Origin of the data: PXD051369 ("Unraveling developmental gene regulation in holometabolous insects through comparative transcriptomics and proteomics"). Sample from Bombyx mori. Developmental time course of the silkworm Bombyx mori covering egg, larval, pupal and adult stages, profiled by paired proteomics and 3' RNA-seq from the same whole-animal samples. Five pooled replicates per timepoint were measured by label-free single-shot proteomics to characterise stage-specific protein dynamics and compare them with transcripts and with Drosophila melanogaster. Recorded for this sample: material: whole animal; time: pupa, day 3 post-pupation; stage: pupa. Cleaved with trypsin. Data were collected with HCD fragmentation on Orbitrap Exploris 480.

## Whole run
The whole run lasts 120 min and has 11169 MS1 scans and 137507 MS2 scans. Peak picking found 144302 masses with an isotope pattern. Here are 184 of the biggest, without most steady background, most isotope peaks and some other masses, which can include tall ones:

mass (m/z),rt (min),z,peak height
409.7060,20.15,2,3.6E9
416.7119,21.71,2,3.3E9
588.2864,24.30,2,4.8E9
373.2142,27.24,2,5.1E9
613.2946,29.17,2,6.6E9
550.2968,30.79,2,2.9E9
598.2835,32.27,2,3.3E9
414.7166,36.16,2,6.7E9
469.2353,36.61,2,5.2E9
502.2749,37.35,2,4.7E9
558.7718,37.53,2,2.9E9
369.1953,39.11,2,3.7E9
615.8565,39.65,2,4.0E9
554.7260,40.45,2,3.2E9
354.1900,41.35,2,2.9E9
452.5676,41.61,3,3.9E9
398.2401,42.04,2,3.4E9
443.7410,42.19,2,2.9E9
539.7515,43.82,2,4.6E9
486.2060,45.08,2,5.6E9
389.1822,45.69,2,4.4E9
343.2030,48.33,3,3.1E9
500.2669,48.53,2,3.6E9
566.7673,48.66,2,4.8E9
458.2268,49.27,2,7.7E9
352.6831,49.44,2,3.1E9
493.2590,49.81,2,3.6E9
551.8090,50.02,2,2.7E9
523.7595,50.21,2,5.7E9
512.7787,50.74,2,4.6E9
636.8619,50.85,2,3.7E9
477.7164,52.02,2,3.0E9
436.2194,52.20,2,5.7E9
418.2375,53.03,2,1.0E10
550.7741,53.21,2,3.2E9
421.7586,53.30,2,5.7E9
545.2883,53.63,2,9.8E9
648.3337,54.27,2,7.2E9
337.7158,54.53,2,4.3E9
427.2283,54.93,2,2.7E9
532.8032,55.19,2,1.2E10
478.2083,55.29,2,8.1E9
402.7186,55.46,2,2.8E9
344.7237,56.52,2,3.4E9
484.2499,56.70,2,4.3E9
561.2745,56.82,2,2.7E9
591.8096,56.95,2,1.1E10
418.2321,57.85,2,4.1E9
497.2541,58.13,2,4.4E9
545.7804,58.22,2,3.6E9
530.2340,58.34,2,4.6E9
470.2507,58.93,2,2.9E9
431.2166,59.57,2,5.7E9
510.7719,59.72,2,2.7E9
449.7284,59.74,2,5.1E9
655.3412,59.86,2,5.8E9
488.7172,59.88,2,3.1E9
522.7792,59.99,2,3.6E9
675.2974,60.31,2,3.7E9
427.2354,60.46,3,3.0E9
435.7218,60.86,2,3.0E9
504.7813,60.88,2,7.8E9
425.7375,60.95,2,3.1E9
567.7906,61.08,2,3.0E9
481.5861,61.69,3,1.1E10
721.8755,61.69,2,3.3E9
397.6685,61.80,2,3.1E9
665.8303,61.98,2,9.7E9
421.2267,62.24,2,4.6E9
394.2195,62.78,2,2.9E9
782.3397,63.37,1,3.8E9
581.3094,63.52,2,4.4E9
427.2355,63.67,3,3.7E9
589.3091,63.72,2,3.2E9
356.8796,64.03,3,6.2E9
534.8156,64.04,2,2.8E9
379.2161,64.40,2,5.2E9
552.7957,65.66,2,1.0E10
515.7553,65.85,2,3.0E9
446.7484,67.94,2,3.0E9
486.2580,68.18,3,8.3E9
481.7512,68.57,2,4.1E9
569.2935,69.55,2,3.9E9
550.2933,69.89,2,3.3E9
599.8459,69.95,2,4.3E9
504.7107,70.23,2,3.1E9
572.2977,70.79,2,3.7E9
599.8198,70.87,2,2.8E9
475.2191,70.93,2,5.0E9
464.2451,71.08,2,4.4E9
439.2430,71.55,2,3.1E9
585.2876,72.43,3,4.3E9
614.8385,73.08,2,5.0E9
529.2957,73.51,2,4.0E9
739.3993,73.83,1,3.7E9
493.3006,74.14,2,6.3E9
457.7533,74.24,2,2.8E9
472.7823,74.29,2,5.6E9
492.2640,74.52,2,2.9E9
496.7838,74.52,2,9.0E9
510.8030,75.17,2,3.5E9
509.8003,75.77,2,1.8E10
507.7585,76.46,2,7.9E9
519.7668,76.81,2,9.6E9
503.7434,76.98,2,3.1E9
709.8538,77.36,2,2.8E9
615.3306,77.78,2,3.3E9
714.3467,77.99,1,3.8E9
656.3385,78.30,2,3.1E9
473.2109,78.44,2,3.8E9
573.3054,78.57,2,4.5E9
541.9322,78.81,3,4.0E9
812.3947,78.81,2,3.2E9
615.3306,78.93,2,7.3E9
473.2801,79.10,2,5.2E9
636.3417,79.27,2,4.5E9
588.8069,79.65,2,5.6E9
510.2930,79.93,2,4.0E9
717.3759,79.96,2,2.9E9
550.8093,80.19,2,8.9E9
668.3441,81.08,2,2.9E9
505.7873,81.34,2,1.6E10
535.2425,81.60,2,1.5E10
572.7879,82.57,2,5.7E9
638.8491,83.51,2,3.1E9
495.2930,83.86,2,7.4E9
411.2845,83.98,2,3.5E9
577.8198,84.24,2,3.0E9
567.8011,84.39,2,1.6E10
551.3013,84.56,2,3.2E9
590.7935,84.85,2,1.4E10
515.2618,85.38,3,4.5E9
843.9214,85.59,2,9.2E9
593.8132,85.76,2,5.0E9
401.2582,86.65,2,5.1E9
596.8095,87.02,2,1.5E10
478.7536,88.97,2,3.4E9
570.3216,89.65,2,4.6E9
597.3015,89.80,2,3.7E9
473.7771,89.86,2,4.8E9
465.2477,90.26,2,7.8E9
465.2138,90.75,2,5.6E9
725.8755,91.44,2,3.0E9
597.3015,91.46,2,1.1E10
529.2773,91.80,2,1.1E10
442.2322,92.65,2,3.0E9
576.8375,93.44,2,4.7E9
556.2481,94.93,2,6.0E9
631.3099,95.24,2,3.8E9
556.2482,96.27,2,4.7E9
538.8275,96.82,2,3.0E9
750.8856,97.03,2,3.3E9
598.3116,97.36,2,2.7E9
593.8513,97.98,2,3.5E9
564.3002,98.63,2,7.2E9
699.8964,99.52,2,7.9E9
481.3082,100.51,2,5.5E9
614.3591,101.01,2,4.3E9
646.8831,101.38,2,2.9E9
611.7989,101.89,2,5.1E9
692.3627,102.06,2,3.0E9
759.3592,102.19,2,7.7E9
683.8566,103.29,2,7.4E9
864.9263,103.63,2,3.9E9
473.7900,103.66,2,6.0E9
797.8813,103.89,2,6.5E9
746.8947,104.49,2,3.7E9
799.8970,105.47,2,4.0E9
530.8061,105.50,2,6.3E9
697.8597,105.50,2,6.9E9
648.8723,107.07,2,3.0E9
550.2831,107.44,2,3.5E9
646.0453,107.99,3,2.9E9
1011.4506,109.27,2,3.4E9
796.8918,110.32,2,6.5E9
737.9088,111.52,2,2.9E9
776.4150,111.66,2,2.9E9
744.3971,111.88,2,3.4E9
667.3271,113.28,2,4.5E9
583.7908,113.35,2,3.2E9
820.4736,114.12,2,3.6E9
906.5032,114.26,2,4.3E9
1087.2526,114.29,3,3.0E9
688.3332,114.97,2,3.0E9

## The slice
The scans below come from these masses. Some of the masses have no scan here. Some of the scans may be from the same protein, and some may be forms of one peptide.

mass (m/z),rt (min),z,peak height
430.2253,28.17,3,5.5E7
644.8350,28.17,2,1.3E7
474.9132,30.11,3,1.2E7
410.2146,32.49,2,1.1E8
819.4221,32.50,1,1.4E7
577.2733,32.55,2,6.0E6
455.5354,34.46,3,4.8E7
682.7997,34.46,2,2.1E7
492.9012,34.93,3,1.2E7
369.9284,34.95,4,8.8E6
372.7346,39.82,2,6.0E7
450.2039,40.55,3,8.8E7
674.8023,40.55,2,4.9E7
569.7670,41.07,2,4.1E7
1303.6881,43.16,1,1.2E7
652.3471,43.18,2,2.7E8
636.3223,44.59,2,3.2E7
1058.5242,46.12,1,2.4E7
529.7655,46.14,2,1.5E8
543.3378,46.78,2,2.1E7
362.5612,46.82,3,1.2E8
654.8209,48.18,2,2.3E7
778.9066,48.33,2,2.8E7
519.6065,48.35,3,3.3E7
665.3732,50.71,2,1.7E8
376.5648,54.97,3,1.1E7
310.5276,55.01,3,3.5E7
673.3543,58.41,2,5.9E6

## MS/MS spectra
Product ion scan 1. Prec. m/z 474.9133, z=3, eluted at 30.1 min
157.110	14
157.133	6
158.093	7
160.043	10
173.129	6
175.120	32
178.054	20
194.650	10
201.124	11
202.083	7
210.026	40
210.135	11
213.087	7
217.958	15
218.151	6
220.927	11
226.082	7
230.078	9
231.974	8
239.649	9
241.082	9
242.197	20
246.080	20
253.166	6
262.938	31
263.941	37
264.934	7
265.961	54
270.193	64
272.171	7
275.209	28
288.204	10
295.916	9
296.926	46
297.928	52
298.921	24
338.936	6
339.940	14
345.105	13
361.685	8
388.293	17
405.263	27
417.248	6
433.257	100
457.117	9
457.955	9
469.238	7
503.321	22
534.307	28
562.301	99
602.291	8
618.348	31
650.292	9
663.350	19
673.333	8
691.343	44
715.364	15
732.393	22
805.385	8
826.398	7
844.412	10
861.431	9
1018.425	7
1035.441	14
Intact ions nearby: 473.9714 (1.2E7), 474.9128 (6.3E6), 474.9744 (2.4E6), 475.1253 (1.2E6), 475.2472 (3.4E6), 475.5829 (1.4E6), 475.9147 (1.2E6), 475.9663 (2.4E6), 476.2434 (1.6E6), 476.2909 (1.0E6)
Proposed peptides:
1. RLYEENDDLKK, probability 99%
From: Lamin Dm0 (101743323, A0A8R1WPW6)
Peaks accounted for:
275.209  y2
388.293  y3
194.650  y3(2+)
503.321  y4
618.348  y5
732.393  y6
861.431  y7
270.193  b2
433.257  b3
562.301  b4
691.343  b5
805.385  b6
1035.441  b8
715.364  y6-NH3
844.412  y7-NH3
253.166  b2-NH3
673.333  b5-H2O
242.197  a2
405.263  a3
534.307  a4
663.350  a5
469.238  p-NH3(3+)
202.083  internal ND-CO
230.078  internal ND
345.105  internal NDD

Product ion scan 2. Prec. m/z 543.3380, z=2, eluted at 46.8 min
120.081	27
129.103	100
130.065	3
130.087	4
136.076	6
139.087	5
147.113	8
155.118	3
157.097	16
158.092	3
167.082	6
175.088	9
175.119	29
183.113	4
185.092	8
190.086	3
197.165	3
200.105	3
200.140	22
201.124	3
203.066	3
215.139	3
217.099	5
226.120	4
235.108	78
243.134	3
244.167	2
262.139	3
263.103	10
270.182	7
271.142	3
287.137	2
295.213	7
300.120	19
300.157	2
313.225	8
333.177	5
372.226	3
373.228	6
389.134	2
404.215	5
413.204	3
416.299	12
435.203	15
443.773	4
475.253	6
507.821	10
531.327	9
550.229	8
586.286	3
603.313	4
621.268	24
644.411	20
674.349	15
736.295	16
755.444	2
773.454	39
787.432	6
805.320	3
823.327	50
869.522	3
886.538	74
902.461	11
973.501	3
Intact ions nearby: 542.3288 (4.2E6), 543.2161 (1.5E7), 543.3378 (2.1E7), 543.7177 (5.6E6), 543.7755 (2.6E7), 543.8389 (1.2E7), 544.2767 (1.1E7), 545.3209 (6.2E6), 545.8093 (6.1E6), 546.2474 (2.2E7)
Proposed peptides:
1. AKLEIDLKR, probability 99%
From: Lamin Dm0 (101743323, A0A8R1WPW6)
Peaks accounted for:
175.119  y1
416.299  y3
531.327  y4
644.411  y5
773.454  y6
886.538  y7
443.773  y7(2+)
507.821  y8(2+)
200.140  b2
313.225  b3
158.092  y1-NH3
755.444  y6-H2O
183.113  b2-NH3
295.213  b3-H2O
Another precursor seems to contribute: DFSDADMER, 2+, precursor 543.21. Ions: b2 263.103, y3 435.203, y4 550.229, y5 621.268, y6 736.295, y7 823.327

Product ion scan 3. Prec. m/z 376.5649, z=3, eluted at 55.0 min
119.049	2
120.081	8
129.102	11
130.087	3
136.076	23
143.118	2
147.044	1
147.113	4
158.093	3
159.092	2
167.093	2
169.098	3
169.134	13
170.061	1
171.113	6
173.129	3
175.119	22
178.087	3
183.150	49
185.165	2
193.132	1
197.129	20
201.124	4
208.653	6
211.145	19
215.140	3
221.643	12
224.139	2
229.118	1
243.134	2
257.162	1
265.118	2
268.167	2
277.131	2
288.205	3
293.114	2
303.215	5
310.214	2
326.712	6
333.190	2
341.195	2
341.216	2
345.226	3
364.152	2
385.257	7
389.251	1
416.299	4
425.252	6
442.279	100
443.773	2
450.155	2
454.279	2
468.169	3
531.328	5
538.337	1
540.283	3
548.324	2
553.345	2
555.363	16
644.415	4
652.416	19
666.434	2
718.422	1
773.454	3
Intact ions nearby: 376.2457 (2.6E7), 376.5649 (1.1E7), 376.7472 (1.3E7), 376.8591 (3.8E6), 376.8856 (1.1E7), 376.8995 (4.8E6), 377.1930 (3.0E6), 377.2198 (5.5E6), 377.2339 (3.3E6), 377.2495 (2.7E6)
Proposed peptides:
1. (ac)-AKLEIDLKR, probability 35%
From: Lamin Dm0 (101743323, A0A8R1WPW6), if the peptide is right
Peaks accounted for:
175.119  y1
303.215  y2
416.299  y3
208.653  y3(2+)
531.328  y4
644.415  y5
773.454  y6
443.773  y7(2+)
158.093  y1-NH3
257.162  y4-H2O(2+)
224.139  b2-H2O

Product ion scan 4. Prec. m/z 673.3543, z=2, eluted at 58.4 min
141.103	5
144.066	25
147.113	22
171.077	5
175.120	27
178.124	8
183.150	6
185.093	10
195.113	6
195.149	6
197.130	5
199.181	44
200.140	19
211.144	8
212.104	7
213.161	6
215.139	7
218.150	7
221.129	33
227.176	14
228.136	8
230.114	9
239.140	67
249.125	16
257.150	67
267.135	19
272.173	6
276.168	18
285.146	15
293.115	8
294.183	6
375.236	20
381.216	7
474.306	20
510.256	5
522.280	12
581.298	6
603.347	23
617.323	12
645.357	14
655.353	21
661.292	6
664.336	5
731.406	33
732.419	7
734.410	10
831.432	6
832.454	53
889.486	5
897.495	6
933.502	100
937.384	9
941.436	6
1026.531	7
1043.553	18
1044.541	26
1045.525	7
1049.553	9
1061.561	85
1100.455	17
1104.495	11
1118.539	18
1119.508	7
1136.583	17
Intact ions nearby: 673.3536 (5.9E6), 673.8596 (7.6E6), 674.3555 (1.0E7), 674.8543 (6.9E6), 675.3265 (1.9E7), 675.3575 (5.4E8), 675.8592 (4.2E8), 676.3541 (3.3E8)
Proposed peptides:
1. (ac)-EIQTTQEVVTR, probability 70%
From: Lamin Dm0 (101743323, A0A8R1WPW6), if the peptide is right
Peaks accounted for:
175.120  y1
276.168  y2
375.236  y3
474.306  y4
603.347  y5
731.406  y6
832.454  y7
933.502  y8
1061.561  y9
285.146  b2
1043.553  y9-H2O
1044.541  y9-NH3
522.280  y9-H2O(2+)
267.135  b2-H2O
144.066  a1
257.150  a2
212.104  internal QT-H2O
230.114  internal QT

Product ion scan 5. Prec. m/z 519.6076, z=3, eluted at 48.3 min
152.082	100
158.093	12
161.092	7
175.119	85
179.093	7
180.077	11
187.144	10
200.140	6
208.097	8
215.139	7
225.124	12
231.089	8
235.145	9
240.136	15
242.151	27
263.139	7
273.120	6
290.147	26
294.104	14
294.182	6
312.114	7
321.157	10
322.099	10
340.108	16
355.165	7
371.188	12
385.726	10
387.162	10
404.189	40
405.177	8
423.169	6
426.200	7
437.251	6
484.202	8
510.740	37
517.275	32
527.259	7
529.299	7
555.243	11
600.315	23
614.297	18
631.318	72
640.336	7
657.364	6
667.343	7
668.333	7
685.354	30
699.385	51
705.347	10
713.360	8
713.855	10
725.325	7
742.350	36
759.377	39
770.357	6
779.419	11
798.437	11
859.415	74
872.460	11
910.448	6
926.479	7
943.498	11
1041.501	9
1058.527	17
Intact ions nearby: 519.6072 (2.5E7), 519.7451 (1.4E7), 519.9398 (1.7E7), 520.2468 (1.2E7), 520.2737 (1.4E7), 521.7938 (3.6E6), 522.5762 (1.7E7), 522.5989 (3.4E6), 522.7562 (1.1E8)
Proposed peptides:
1. LQEKDALQNLNDR, probability 99%
From: Lamin Dm0 (101743323, A0A8R1WPW6)
Peaks accounted for:
175.119  y1
290.147  y2
404.189  y3
517.275  y4
631.318  y5
759.377  y6
872.460  y7
943.498  y8
1058.527  y9
242.151  b2
685.354  b6
798.437  b7
158.093  y1-NH3
273.120  y2-NH3
387.162  y3-NH3
742.350  y6-NH3
1041.501  y9-NH3
713.360  y12-H2O(2+)
713.855  y12-NH3(2+)
225.124  b2-NH3
667.343  b6-H2O
668.333  b6-NH3

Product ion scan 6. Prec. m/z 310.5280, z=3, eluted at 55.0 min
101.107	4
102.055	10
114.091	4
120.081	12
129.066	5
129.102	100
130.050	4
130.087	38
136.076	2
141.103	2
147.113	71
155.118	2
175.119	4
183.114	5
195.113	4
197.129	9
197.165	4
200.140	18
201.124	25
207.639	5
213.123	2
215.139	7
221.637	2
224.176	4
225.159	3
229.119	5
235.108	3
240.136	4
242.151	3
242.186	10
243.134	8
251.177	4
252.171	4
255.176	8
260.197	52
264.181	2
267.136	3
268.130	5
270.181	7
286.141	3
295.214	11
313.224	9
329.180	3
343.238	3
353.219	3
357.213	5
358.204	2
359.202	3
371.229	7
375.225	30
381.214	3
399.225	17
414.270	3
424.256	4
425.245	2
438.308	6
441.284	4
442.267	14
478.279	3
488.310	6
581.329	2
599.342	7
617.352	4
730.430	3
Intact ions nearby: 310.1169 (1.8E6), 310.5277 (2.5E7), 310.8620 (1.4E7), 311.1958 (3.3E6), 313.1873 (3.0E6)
Against scan 2, the neutral mass is about 156.10 Da lighter. Recurring here: that scan's b2 and b3. Moved by the same mass: that scan's y3 to 260.197 (y2 here), y4 to 375.225 (y3 here), y5 to 488.310 (y4 here), y6 to 617.352 (y5 here), y7 to 730.430 (y6 here).
Proposed peptides:
1. AKLEIDLK, probability 99%
From: Lamin Dm0 (101743323, A0A8R1WPW6)
Peaks accounted for:
147.113  y1
260.197  y2
375.225  y3
488.310  y4
617.352  y5
730.430  y6
200.140  b2
313.224  b3
442.267  b4
221.637  b4(2+)
129.102  y1-H2O
130.087  y1-NH3
242.186  y2-H2O
357.213  y3-H2O
599.342  y5-H2O
183.114  b2-NH3
295.214  b3-H2O
424.256  b4-H2O
425.245  b4-NH3
213.123  b4-NH3(2+)
414.270  a4
201.124  internal ID-CO
215.139  internal LE-CO
229.119  internal ID
243.134  internal LE
353.219  internal KLE-H2O
371.229  internal KLE
101.107  imm(K)
102.055  imm(E)

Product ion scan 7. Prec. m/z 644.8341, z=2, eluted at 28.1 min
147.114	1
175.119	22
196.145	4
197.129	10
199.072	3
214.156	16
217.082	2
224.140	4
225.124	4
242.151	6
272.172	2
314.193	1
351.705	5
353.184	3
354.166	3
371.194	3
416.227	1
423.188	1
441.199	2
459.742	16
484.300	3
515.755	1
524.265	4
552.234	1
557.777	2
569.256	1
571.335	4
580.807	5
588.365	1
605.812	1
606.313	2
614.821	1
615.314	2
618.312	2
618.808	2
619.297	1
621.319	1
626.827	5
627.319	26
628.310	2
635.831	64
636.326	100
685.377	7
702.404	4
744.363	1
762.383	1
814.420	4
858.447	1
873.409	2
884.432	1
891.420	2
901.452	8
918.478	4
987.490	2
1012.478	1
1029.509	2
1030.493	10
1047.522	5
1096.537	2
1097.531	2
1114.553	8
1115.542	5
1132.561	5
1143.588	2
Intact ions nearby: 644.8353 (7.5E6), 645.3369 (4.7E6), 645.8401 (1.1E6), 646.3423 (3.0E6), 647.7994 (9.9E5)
Proposed peptides:
1. QLESENSGLRR, probability 99%
From: Lamin Dm0 (101743323, A0A8R1WPW6)
Peaks accounted for:
175.119  y1
588.365  y5
702.404  y6
351.705  y6(2+)
416.227  y7(2+)
918.478  y8
459.742  y8(2+)
1047.522  y9
524.265  y9(2+)
580.807  y10(2+)
242.151  b2
371.194  b3
1114.553  b10
557.777  b10(2+)
314.193  y2-NH3
484.300  y4-NH3
571.335  y5-NH3
685.377  y6-NH3
814.420  y7-NH3
901.452  y8-NH3
1029.509  y9-H2O
1030.493  y9-NH3
515.755  y9-NH3(2+)
1143.588  y10-NH3
224.140  b2-H2O
225.124  b2-NH3
353.184  b3-H2O
354.166  b3-NH3
441.199  b4-NH3
569.256  b5-H2O
1096.537  b10-H2O
1097.531  b10-NH3
214.156  a2
635.831  p-H2O(2+)
636.326  p-NH3(2+)
199.072  internal ES-H2O
217.082  internal ES

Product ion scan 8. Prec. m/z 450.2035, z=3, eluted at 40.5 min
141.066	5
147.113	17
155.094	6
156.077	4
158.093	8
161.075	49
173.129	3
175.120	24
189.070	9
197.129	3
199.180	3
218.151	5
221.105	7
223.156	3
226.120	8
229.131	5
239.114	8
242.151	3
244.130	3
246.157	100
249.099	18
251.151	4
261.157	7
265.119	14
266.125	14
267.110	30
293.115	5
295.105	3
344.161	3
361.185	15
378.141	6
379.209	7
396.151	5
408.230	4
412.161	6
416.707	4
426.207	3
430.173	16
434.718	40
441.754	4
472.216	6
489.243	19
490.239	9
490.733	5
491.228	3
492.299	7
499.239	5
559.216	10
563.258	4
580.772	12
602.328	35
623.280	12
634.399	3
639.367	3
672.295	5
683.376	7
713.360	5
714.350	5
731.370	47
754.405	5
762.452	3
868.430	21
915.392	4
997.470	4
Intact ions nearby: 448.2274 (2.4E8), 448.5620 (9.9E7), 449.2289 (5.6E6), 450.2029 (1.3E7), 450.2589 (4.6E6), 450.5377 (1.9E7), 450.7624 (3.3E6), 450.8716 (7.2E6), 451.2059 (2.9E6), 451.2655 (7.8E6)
Proposed peptides:
1. GMYEHELQDAR, probability 99%
From: Lamin Dm0 (101743323, A0A8R1WPW6)
Peaks accounted for:
175.120  y1
246.157  y2
361.185  y3
489.243  y4
602.328  y5
731.370  y6
868.430  y7
434.718  y7(2+)
997.470  y8
499.239  y8(2+)
580.772  y9(2+)
189.070  b2
158.093  y1-NH3
229.131  y2-NH3
344.161  y3-NH3
472.216  y4-NH3
713.360  y6-H2O
714.350  y6-NH3
426.207  y7-NH3(2+)
490.239  y8-H2O(2+)
161.075  a2
239.114  internal EH-CO
242.151  internal LQ
249.099  internal EH-H2O
265.119  internal YE-CO
267.110  internal EH
293.115  internal YE
378.141  internal EHE-H2O
396.151  internal EHE
412.161  internal YEH-H2O
430.173  internal YEH
559.216  internal YEHE

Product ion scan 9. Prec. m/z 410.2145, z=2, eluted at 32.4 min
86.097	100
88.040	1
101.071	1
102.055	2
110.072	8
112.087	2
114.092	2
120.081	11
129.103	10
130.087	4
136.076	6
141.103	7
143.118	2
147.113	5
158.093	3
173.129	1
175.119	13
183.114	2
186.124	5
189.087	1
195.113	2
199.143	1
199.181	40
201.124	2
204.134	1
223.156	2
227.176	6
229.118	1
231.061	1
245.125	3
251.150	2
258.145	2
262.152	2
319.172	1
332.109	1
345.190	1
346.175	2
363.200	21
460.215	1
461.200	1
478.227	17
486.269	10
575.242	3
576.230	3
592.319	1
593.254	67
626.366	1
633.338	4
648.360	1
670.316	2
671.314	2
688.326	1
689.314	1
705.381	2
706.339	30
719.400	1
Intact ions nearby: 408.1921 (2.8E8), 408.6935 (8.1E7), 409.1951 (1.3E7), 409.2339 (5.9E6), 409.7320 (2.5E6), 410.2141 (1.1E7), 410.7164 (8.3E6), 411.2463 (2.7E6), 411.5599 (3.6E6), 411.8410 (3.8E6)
Proposed peptides:
1. LLDDTSR, probability 99%
From: Lamin Dm0 (101743323, A0A8R1WPW6)
Peaks accounted for:
175.119  y1
262.152  y2
363.200  y3
478.227  y4
593.254  y5
706.339  y6
227.176  b2
158.093  y1-NH3
245.125  y2-NH3
345.190  y3-H2O
346.175  y3-NH3
460.215  y4-H2O
461.200  y4-NH3
575.242  y5-H2O
576.230  y5-NH3
688.326  y6-H2O
689.314  y6-NH3
199.181  a2
189.087  internal TS
201.124  internal LD-CO
229.118  internal LD
231.061  internal DD
332.109  internal DDT
86.097  imm(L/I)
88.040  imm(D)
112.087  imm(R-NH3)

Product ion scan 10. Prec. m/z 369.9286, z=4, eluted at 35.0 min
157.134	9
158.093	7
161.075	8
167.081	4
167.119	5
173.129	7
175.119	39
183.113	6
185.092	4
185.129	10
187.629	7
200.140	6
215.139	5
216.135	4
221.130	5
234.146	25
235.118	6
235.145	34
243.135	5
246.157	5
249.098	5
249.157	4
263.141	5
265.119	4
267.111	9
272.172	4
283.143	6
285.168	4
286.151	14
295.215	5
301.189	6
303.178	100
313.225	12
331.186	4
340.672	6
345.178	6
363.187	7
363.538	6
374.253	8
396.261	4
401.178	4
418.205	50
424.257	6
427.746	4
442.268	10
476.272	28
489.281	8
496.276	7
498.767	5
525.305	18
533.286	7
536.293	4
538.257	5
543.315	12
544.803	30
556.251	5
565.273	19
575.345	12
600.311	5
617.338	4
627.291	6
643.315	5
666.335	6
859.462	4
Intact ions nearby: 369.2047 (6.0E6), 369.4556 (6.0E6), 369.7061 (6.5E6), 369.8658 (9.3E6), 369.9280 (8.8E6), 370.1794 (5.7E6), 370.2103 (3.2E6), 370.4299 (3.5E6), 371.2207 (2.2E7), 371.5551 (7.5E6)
Against scan 8, the neutral mass is about 128.10 Da heavier. Shifted by that mass, divided by the ion's charge: that scan's y2 to 374.253 (y3 here), y3 to 489.281 (y4 here), y4 to 617.338 (y5 here), y6 to 859.462 (y7 here), y7(2+) to 498.767 (y8(2+) here).
Proposed peptides:
1. GMYEHELQDARK, probability 90%
From: Lamin Dm0 (101743323, A0A8R1WPW6)
Peaks accounted for:
374.253  y3
187.629  y3(2+)
489.281  y4
617.338  y5
859.462  y7
498.767  y8(2+)
600.311  y5-NH3
161.075  a2
Another precursor seems to contribute: KAIETFDQR, 3+, precursor 369.86. Ions: y1 175.119, b2 200.140, y2 303.178, b3 313.225, y3 418.205, b4 442.268, b5 543.315, y4 565.273

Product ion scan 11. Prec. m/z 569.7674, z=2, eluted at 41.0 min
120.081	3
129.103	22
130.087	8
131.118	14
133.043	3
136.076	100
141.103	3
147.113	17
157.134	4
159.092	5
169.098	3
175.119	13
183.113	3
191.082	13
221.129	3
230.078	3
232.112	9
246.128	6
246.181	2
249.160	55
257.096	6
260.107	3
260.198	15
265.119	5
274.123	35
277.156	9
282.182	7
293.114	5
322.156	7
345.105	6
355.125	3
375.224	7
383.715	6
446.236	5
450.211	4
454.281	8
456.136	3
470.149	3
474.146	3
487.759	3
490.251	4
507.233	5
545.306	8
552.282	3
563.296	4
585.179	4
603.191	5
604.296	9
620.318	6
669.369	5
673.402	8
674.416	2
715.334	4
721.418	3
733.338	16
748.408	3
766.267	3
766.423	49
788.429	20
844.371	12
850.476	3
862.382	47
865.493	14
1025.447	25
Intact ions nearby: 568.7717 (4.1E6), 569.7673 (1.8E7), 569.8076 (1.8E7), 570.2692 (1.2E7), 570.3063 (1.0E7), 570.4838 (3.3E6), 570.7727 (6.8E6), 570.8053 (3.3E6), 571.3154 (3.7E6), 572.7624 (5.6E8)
Proposed peptides:
1. LYEENDDLK, probability 99%
From: Lamin Dm0 (101743323, A0A8R1WPW6)
Peaks accounted for:
147.113  y1
260.198  y2
375.224  y3
490.251  y4
604.296  y5
733.338  y6
862.382  y7
1025.447  y8
277.156  b2
129.103  y1-H2O
130.087  y1-NH3
715.334  y6-H2O
844.371  y7-H2O
249.160  a2
230.078  internal ND
265.119  internal YE-CO
293.114  internal YE
345.105  internal NDD
474.146  internal ENDD
136.076  imm(Y)

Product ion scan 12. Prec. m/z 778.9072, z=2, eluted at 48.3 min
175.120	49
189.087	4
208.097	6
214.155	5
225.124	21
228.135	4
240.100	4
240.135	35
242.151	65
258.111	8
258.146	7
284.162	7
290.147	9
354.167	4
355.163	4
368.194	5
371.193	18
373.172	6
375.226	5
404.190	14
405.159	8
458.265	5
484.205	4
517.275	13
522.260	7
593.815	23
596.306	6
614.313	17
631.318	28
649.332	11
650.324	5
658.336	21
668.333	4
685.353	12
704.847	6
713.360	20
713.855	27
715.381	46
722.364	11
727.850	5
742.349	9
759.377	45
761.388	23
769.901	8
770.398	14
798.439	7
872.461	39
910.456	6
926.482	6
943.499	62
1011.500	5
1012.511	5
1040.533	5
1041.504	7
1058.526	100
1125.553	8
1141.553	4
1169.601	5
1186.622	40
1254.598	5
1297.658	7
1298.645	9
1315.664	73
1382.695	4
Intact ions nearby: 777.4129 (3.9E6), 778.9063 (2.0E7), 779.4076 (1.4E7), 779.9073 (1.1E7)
The same neutral mass as scan 5, in a different charge state and at about the same time. The peaks in common include that scan's y2, y3, y4, y5, y6, y7, y8 and y9.
Proposed peptides:
1. LQEKDALQNLNDR, probability 99%
From: Lamin Dm0 (101743323, A0A8R1WPW6)
Peaks accounted for:
175.120  y1
290.147  y2
404.190  y3
517.275  y4
631.318  y5
759.377  y6
872.461  y7
943.499  y8
1058.526  y9
1186.622  y10
593.815  y10(2+)
1315.664  y11
658.336  y11(2+)
722.364  y12(2+)
242.151  b2
371.193  b3
614.313  b5
685.353  b6
798.439  b7
1040.533  b9
1382.695  b12
742.349  y6-NH3
1041.504  y9-NH3
1169.601  y10-NH3
1297.658  y11-H2O
1298.645  y11-NH3
649.332  y11-H2O(2+)
713.360  y12-H2O(2+)
713.855  y12-NH3(2+)
225.124  b2-NH3
354.167  b3-NH3
596.306  b5-H2O
668.333  b6-NH3
214.155  a2
769.901  p-H2O(2+)
770.398  p-NH3(2+)
228.135  internal NL
240.100  internal QE-H2O
240.135  internal EK-H2O
258.111  internal QE
258.146  internal EK
355.163  internal EKD-H2O
373.172  internal EKD

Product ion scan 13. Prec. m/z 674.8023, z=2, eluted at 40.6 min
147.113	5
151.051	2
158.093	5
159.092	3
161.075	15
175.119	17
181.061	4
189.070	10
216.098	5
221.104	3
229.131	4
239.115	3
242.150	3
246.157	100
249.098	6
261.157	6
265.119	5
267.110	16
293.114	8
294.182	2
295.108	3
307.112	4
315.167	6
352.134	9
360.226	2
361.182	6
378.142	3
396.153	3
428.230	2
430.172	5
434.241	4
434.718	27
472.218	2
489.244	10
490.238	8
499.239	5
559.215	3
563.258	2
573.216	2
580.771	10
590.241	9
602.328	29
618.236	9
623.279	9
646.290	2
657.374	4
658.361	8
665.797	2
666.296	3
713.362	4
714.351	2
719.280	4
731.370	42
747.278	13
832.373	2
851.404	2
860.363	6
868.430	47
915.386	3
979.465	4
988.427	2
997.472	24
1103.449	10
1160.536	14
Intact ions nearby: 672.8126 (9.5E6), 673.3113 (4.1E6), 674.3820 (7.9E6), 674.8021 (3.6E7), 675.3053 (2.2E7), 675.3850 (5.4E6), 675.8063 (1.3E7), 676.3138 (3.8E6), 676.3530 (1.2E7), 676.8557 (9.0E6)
Same neutral mass as scan 8, at another charge and at about the same time. Shared peaks include that scan's y4, y5, y6, y7, y7(2+), y8, y8(2+) and y9(2+).
Proposed peptides:
1. GMYEHELQDAR, probability 99%
From: Lamin Dm0 (101743323, A0A8R1WPW6)
Peaks accounted for:
175.119  y1
246.157  y2
361.182  y3
489.244  y4
602.328  y5
731.370  y6
868.430  y7
434.718  y7(2+)
997.472  y8
499.239  y8(2+)
1160.536  y9
580.771  y9(2+)
646.290  y10(2+)
189.070  b2
352.134  b3
618.236  b5
747.278  b6
860.363  b7
988.427  b8
1103.449  b9
158.093  y1-NH3
229.131  y2-NH3
472.218  y4-NH3
713.362  y6-H2O
851.404  y7-NH3
979.465  y8-H2O
490.238  y8-H2O(2+)
161.075  a2
590.241  a5
719.280  a6
832.373  a7
665.797  p-H2O(2+)
666.296  p-NH3(2+)
239.115  internal EH-CO
242.150  internal LQ
249.098  internal EH-H2O
265.119  internal YE-CO
267.110  internal EH
293.114  internal YE
378.142  internal EHE-H2O
396.153  internal EHE
430.172  internal YEH
559.215  internal YEHE

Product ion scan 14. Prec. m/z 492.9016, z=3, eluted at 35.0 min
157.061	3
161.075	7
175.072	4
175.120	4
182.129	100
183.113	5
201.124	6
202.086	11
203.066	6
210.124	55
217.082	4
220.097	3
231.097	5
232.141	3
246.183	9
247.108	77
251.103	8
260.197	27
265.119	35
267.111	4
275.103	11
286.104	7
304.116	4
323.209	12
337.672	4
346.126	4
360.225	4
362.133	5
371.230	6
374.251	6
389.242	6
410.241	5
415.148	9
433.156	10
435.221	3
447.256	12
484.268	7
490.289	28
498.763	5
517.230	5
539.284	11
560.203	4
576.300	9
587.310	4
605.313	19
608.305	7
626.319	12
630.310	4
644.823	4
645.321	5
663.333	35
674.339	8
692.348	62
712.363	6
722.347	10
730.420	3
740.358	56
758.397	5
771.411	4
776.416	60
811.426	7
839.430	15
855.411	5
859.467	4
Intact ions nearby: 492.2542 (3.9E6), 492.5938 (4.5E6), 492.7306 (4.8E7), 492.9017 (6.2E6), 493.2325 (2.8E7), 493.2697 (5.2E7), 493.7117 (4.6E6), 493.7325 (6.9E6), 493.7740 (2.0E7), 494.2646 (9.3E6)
Same neutral mass as scan 10, at another charge and at about the same time. The peaks in common include scan 10's y3, y7 and y8(2+).
Proposed peptides:
1. GMYEHELQDARK, probability 90%
From: Lamin Dm0 (101743323, A0A8R1WPW6)
Peaks accounted for:
374.251  y3
730.420  y6
859.467  y7
498.763  y8(2+)
644.823  y10(2+)
161.075  a2
645.321  y10(2+) iso1
Another precursor seems to contribute: EYSDTELK, 2+, precursor 492.73. Ions: y2 260.197, y3 389.242, y4 490.289, y5 605.313, y6 692.348, y7 855.411

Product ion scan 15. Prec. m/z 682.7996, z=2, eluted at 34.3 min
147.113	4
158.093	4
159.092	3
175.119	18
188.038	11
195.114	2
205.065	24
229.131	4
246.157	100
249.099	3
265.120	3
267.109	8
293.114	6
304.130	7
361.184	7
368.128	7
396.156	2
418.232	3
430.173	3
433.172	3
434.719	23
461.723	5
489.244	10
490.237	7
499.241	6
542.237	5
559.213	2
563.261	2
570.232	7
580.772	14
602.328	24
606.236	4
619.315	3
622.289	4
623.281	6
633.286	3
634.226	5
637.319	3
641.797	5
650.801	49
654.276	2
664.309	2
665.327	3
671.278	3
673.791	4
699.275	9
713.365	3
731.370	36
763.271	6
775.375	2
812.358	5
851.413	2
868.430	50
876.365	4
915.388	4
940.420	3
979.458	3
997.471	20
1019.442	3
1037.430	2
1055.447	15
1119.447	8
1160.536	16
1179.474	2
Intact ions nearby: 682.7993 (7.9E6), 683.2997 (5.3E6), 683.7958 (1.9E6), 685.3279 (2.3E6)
Relative to scan 13, this peptide measures about 15.99 Da heavier. Shared peaks include scan 13's y5, y6, y7, y7(2+), y8, y8(2+), y9 and y9(2+). Moved by the same mass: scan 13's b2 to 205.065, b3 to 368.128, b5 to 634.226, b6 to 763.271, b7 to 876.365.
Proposed peptides:
1. GM(ox)YEHELQDAR, probability 99%
From: Lamin Dm0 (101743323, A0A8R1WPW6)
Peaks accounted for:
175.119  y1
246.157  y2
361.184  y3
489.244  y4
602.328  y5
731.370  y6
868.430  y7
434.719  y7(2+)
997.471  y8
499.241  y8(2+)
1160.536  y9
580.772  y9(2+)
205.065  b2
368.128  b3
634.226  b5
763.271  b6
876.365  b7
1119.447  b9
158.093  y1-NH3
229.131  y2-NH3
713.365  y6-H2O
979.458  y8-H2O
490.237  y8-H2O(2+)
304.130  b3-CH4SO
433.172  b4-CH4SO
570.232  b5-CH4SO
699.275  b6-CH4SO
812.358  b7-CH4SO
940.420  b8-CH4SO
1055.447  b9-CH4SO
606.236  a5
650.801  p-CH4SO(2+)
673.791  p-H2O(2+)
249.099  internal EH-H2O
265.120  internal YE-CO
267.109  internal EH
293.114  internal YE
430.173  internal YEH
559.213  internal YEHE

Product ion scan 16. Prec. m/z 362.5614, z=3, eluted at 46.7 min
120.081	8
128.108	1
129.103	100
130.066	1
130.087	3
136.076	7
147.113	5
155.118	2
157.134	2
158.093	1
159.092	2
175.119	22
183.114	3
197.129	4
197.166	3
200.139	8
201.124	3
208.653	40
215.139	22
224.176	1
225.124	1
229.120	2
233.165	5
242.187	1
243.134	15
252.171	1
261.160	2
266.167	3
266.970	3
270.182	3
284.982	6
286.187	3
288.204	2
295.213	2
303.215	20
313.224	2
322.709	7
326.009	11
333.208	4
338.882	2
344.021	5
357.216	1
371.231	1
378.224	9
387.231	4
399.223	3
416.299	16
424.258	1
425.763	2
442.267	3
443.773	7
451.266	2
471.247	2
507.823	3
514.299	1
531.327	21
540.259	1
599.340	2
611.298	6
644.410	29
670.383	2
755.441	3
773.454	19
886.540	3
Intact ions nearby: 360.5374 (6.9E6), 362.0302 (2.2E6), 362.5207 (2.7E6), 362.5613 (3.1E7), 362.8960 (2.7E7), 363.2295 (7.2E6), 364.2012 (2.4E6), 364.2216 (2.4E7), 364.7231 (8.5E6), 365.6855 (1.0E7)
The same neutral mass as scan 2, at another charge and at about the same time. Shared peaks include scan 2's y1, y3, y4, y5, y6, y7, y7(2+) and y8(2+).
Proposed peptides:
1. AKLEIDLKR, probability 99%
From: Lamin Dm0 (101743323, A0A8R1WPW6)
Peaks accounted for:
175.119  y1
303.215  y2
416.299  y3
208.653  y3(2+)
531.327  y4
266.167  y4(2+)
644.410  y5
322.709  y5(2+)
773.454  y6
387.231  y6(2+)
886.540  y7
443.773  y7(2+)
507.823  y8(2+)
338.882  y8(3+)
200.139  b2
313.224  b3
442.267  b4
670.383  b6
158.093  y1-NH3
286.187  y2-NH3
514.299  y4-NH3
755.441  y6-H2O
378.224  y6-H2O(2+)
183.114  b2-NH3
295.213  b3-H2O
424.258  b4-H2O
201.124  internal ID-CO
215.139  internal LE-CO
225.124  internal LE-H2O
229.120  internal ID
242.187  internal KL
243.134  internal LE
357.216  internal DLK
371.231  internal KLE
471.247  internal LEID

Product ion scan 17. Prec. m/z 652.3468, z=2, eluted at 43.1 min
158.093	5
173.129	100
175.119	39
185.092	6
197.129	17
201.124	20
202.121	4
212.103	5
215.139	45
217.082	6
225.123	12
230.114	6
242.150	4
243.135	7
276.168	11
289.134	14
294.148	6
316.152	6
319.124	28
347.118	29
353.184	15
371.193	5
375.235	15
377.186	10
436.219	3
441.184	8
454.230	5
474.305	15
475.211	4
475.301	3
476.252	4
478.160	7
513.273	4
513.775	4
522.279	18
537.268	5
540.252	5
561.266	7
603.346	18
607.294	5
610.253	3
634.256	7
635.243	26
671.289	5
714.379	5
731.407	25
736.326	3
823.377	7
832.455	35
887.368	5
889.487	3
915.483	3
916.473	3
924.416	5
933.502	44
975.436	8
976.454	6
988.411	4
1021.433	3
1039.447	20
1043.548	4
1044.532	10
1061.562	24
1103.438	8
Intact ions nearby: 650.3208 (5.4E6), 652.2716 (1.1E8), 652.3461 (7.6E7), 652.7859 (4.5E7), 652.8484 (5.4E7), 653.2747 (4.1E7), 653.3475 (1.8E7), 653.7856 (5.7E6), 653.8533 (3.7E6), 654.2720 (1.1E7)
Proposed peptides:
1. EIQTTQEVVTR, probability 99%
From: Lamin Dm0 (101743323, A0A8R1WPW6)
Peaks accounted for:
175.119  y1
276.168  y2
375.235  y3
474.305  y4
603.346  y5
731.407  y6
832.455  y7
933.502  y8
1061.562  y9
243.135  b2
371.193  b3
158.093  y1-NH3
714.379  y6-NH3
916.473  y8-NH3
1043.548  y9-H2O
1044.532  y9-NH3
522.279  y9-H2O(2+)
225.123  b2-H2O
353.184  b3-H2O
454.230  b4-H2O
215.139  a2
202.121  internal QT-CO
212.103  internal QT-H2O
230.114  internal QT
242.150  internal IQ
Another precursor seems to contribute: TVDTSEMVM(ox)M(ox)K, 2+, precursor 652.28. Ions: b2 201.124, y2 294.148, b3 316.152, y3 441.184, y4 540.252, y7 887.368, y9 1103.438

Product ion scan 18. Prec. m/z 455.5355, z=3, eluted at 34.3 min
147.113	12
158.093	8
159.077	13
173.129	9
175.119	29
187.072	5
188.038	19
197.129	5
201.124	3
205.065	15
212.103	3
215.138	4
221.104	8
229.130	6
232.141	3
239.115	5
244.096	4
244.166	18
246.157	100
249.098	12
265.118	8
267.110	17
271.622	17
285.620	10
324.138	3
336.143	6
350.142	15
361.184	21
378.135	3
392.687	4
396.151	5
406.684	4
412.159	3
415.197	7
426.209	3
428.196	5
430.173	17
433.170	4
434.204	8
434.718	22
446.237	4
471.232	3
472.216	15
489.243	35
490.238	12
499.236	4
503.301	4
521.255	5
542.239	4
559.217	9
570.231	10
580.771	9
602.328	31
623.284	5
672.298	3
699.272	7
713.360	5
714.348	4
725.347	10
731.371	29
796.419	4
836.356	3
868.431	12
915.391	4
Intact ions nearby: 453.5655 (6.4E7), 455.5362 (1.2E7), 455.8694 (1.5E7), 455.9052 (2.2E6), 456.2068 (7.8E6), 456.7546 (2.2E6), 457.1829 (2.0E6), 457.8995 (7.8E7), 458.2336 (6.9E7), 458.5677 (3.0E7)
Same neutral mass as scan 15, at another charge and at about the same time. Recurring here: that scan's y3, y4, y5, y6, y7, y7(2+), y8(2+) and y9(2+).
Proposed peptides:
1. GM(ox)YEHELQDAR, probability 99%
From: Lamin Dm0 (101743323, A0A8R1WPW6)
Peaks accounted for:
175.119  y1
246.157  y2
361.184  y3
489.243  y4
602.328  y5
731.371  y6
868.431  y7
434.718  y7(2+)
499.236  y8(2+)
580.771  y9(2+)
205.065  b2
158.093  y1-NH3
229.130  y2-NH3
471.232  y4-H2O
472.216  y4-NH3
713.360  y6-H2O
714.348  y6-NH3
426.209  y7-NH3(2+)
490.238  y8-H2O(2+)
433.170  b4-CH4SO
570.231  b5-CH4SO
699.272  b6-CH4SO
434.204  p-CH4SO(3+)
159.077  internal DA-CO
187.072  internal DA
239.115  internal EH-CO
244.096  internal QD
249.098  internal EH-H2O
267.110  internal EH
396.151  internal EHE
430.173  internal YEH
559.217  internal YEHE

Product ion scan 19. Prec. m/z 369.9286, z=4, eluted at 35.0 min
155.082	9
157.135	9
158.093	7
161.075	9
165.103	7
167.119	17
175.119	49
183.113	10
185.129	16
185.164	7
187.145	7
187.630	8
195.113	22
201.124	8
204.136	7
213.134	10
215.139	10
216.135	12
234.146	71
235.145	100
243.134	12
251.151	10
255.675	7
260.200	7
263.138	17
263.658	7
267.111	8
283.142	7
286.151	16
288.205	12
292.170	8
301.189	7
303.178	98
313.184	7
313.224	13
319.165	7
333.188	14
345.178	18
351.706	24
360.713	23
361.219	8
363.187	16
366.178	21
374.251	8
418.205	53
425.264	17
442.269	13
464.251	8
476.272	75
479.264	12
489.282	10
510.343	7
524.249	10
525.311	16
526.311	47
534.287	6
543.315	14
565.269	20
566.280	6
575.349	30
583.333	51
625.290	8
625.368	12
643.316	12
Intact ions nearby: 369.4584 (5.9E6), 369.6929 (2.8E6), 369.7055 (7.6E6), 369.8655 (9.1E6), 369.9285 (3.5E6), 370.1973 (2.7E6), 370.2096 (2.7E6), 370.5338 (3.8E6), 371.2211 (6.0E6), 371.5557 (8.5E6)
Same precursor as scan 10 and at about the same time. Recurring here: that scan's y3, y3(2+) and y4.
Proposed peptides:
1. GMYEHELQDARK, probability 60%
From: Lamin Dm0 (101743323, A0A8R1WPW6), if the peptide is right
Peaks accounted for:
374.251  y3
187.630  y3(2+)
489.282  y4
161.075  a2
Another precursor seems to contribute: KAIETFDQR, 3+, precursor 369.86. Ions: y1 175.119, y2 303.178, b3 313.224, y3 418.205, b4 442.269, b5 543.315, y4 565.269

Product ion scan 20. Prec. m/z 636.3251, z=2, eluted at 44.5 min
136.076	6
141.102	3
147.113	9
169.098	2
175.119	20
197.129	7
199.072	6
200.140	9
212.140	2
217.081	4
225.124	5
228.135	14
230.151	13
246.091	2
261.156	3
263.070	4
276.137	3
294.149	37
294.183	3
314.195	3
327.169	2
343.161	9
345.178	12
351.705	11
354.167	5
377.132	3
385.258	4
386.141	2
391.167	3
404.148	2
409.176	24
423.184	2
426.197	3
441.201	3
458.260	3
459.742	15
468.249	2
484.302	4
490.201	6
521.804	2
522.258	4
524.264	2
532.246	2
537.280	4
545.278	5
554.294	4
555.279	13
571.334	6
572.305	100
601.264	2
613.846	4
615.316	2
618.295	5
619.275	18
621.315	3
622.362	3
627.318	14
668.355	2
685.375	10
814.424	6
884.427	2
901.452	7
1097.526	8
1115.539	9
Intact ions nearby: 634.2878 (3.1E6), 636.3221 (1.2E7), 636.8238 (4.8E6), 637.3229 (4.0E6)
Compared with scan 7, the neutral mass is about 17.02 Da lighter. The peaks in common include scan 7's y1, y6(2+), y8(2+) and y9(2+). Moved by the same mass: that scan's b3 to 354.167, b10 to 1097.526.
Proposed peptides:
1. (pyro)-QLESENSGLRR, probability 90%
From: Lamin Dm0 (101743323, A0A8R1WPW6)
Peaks accounted for:
175.119  y1
351.705  y6(2+)
459.742  y8(2+)
524.264  y9(2+)
225.124  b2
354.167  b3
441.201  b4
1097.526  b10
314.195  y2-NH3
484.302  y4-NH3
571.334  y5-NH3
685.375  y6-NH3
814.424  y7-NH3
901.452  y8-NH3
197.129  a2
627.318  p-H2O(2+)

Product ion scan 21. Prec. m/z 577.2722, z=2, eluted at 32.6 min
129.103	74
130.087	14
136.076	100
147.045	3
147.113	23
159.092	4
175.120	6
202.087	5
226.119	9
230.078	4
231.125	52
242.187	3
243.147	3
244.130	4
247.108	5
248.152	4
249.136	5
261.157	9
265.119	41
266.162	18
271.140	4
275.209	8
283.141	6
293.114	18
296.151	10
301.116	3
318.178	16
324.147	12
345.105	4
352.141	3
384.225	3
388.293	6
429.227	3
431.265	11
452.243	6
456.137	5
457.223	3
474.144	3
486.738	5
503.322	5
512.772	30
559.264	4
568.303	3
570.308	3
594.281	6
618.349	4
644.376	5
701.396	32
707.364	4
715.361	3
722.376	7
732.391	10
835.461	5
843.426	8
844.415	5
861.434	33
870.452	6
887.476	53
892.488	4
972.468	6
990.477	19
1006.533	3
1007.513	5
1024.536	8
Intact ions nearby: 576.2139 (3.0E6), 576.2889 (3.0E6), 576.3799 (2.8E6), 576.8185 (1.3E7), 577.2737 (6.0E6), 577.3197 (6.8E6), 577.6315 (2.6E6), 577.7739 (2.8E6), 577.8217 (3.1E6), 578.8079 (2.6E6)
Relative to scan 1, the neutral mass is about 269.19 Da lighter. Recurring here: that scan's y2, y3, y4, y5, y6 and y7. Moved by the same mass: that scan's b4 to 293.114 (b2 here).
Proposed peptides:
1. YEENDDLKK, probability 99%
From: Lamin Dm0 (101743323, A0A8R1WPW6)
Peaks accounted for:
147.113  y1
275.209  y2
388.293  y3
503.322  y4
618.349  y5
732.391  y6
861.434  y7
990.477  y8
293.114  b2
129.103  y1-H2O
130.087  y1-NH3
715.361  y6-NH3
843.426  y7-H2O
844.415  y7-NH3
972.468  y8-H2O
486.738  y8-H2O(2+)
265.119  a2
345.105  internal NDD
474.144  internal ENDD
136.076  imm(Y)

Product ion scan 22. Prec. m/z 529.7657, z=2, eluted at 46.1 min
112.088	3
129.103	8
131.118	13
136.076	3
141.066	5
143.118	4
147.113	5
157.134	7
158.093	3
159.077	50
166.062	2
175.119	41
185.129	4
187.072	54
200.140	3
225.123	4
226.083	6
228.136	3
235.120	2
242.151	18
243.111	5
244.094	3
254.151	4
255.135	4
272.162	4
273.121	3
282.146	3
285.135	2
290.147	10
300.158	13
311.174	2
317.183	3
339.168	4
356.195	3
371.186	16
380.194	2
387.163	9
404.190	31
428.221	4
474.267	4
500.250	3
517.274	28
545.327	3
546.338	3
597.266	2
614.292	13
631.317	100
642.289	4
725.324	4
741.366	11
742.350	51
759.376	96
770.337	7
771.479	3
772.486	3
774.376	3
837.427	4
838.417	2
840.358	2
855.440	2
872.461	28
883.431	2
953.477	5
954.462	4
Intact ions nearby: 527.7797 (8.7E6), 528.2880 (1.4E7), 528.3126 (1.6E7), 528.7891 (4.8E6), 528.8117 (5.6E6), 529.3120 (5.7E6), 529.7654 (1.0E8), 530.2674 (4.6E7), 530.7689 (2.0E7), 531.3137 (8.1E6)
Against scan 12, this peptide measures about 498.28 Da lighter. The peaks in common include scan 12's y1, y2, y3, y4, y5, y6 and y7. Moved by the same mass: scan 12's b6 to 187.072 (b2 here), b7 to 300.158 (b3 here).
Proposed peptides:
1. DALQNLNDR, probability 99%
From: Lamin Dm0 (101743323, A0A8R1WPW6)
Peaks accounted for:
175.119  y1
290.147  y2
404.190  y3
517.274  y4
631.317  y5
759.376  y6
380.194  y6(2+)
872.461  y7
187.072  b2
300.158  b3
158.093  y1-NH3
273.121  y2-NH3
387.163  y3-NH3
500.250  y4-NH3
614.292  y5-NH3
741.366  y6-H2O
742.350  y6-NH3
371.186  y6-H2O(2+)
855.440  y7-NH3
282.146  b3-H2O
159.077  a2
272.162  a3
157.134  internal AL-CO
185.129  internal AL
200.140  internal NL-CO
228.136  internal NL
242.151  internal LQ
243.111  internal QN
356.195  internal LQN
112.088  imm(R-NH3)

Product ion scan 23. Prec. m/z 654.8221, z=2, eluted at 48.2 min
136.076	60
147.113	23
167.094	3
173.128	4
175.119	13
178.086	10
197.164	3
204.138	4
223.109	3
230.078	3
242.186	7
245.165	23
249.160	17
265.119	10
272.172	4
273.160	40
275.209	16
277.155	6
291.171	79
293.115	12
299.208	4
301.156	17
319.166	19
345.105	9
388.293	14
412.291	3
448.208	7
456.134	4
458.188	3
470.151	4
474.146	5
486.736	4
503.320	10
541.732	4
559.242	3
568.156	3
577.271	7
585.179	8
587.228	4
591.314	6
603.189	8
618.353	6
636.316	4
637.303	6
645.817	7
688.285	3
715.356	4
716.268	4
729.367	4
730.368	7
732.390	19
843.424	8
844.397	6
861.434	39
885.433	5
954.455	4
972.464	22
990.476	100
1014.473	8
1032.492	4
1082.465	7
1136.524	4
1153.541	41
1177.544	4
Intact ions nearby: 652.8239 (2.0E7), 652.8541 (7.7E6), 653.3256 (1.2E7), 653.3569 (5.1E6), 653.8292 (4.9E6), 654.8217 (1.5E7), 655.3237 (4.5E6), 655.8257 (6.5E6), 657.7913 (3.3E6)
Relative to scan 1, the neutral mass is about 114.09 Da lighter. Recurring here: that scan's y2, y3, y4, y5, y6 and y7. Shifted by that mass: that scan's b3 to 319.166 (b2 here), b4 to 448.208 (b3 here).
Proposed peptides:
1. (ac)-LYEENDDLKK, probability 80%
From: Lamin Dm0 (101743323, A0A8R1WPW6), if the peptide is right
Peaks accounted for:
147.113  y1
275.209  y2
388.293  y3
503.320  y4
618.353  y5
732.390  y6
861.434  y7
990.476  y8
1153.541  y9
577.271  y9(2+)
319.166  b2
448.208  b3
843.424  y7-H2O
972.464  y8-H2O
486.736  y8-H2O(2+)
1136.524  y9-NH3
301.156  b2-H2O
559.242  b4-H2O
291.171  a2
645.817  p-H2O(2+)
230.078  internal ND
242.186  internal LK
265.119  internal YE-CO
293.115  internal YE
345.105  internal NDD
458.188  internal NDDL
474.146  internal ENDD
136.076  imm(Y)

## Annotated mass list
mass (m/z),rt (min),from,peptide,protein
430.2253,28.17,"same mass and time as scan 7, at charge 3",QLESENSGLRR,Lamin Dm0 (A0A8R1WPW6)
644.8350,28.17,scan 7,QLESENSGLRR,Lamin Dm0 (A0A8R1WPW6)
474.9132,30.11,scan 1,RLYEENDDLKK,Lamin Dm0 (A0A8R1WPW6)
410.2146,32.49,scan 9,LLDDTSR,Lamin Dm0 (A0A8R1WPW6)
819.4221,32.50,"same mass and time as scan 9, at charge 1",LLDDTSR,Lamin Dm0 (A0A8R1WPW6)
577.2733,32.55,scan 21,YEENDDLKK,Lamin Dm0 (A0A8R1WPW6)
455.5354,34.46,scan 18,GM(ox)YEHELQDAR,Lamin Dm0 (A0A8R1WPW6)
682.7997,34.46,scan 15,GM(ox)YEHELQDAR,Lamin Dm0 (A0A8R1WPW6)
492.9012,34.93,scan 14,GMYEHELQDARK,Lamin Dm0 (A0A8R1WPW6)
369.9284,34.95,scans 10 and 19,GMYEHELQDARK,Lamin Dm0 (A0A8R1WPW6)
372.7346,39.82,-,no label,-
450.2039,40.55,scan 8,GMYEHELQDAR,Lamin Dm0 (A0A8R1WPW6)
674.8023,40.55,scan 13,GMYEHELQDAR,Lamin Dm0 (A0A8R1WPW6)
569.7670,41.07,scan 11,LYEENDDLK,Lamin Dm0 (A0A8R1WPW6)
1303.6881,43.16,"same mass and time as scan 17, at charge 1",EIQTTQEVVTR,Lamin Dm0 (A0A8R1WPW6)
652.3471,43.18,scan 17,EIQTTQEVVTR,Lamin Dm0 (A0A8R1WPW6)
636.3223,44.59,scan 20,(pyro)-QLESENSGLRR,Lamin Dm0 (A0A8R1WPW6)
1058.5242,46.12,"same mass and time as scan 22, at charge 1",DALQNLNDR,Lamin Dm0 (A0A8R1WPW6)
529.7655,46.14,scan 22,DALQNLNDR,Lamin Dm0 (A0A8R1WPW6)
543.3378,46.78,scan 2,AKLEIDLKR,Lamin Dm0 (A0A8R1WPW6)
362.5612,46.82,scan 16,AKLEIDLKR,Lamin Dm0 (A0A8R1WPW6)
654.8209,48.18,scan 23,(ac)-LYEENDDLKK (uncertain),"Lamin Dm0 (A0A8R1WPW6), if the peptide is right"
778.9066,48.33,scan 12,LQEKDALQNLNDR,Lamin Dm0 (A0A8R1WPW6)
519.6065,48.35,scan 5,LQEKDALQNLNDR,Lamin Dm0 (A0A8R1WPW6)
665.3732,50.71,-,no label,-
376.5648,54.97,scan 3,(ac)-AKLEIDLKR (only a guess),"Lamin Dm0 (A0A8R1WPW6), if the peptide is right"
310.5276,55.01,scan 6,AKLEIDLK,Lamin Dm0 (A0A8R1WPW6)
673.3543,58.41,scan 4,(ac)-EIQTTQEVVTR (uncertain),"Lamin Dm0 (A0A8R1WPW6), if the peptide is right"

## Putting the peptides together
- Scans 1, 2, 5, 6, 7, 8, 9, 10, 11, 12, 13, 14, 15, 16, 17, 18, 20, 21 and 22: 12 peptides of Lamin Dm0 (101743323, A0A8R1WPW6). These scans cover residues 58-70, 80-101, 108-126 and 129-147 of its 620 residues. Scans 3, 4, 19 and 23 may belong here too.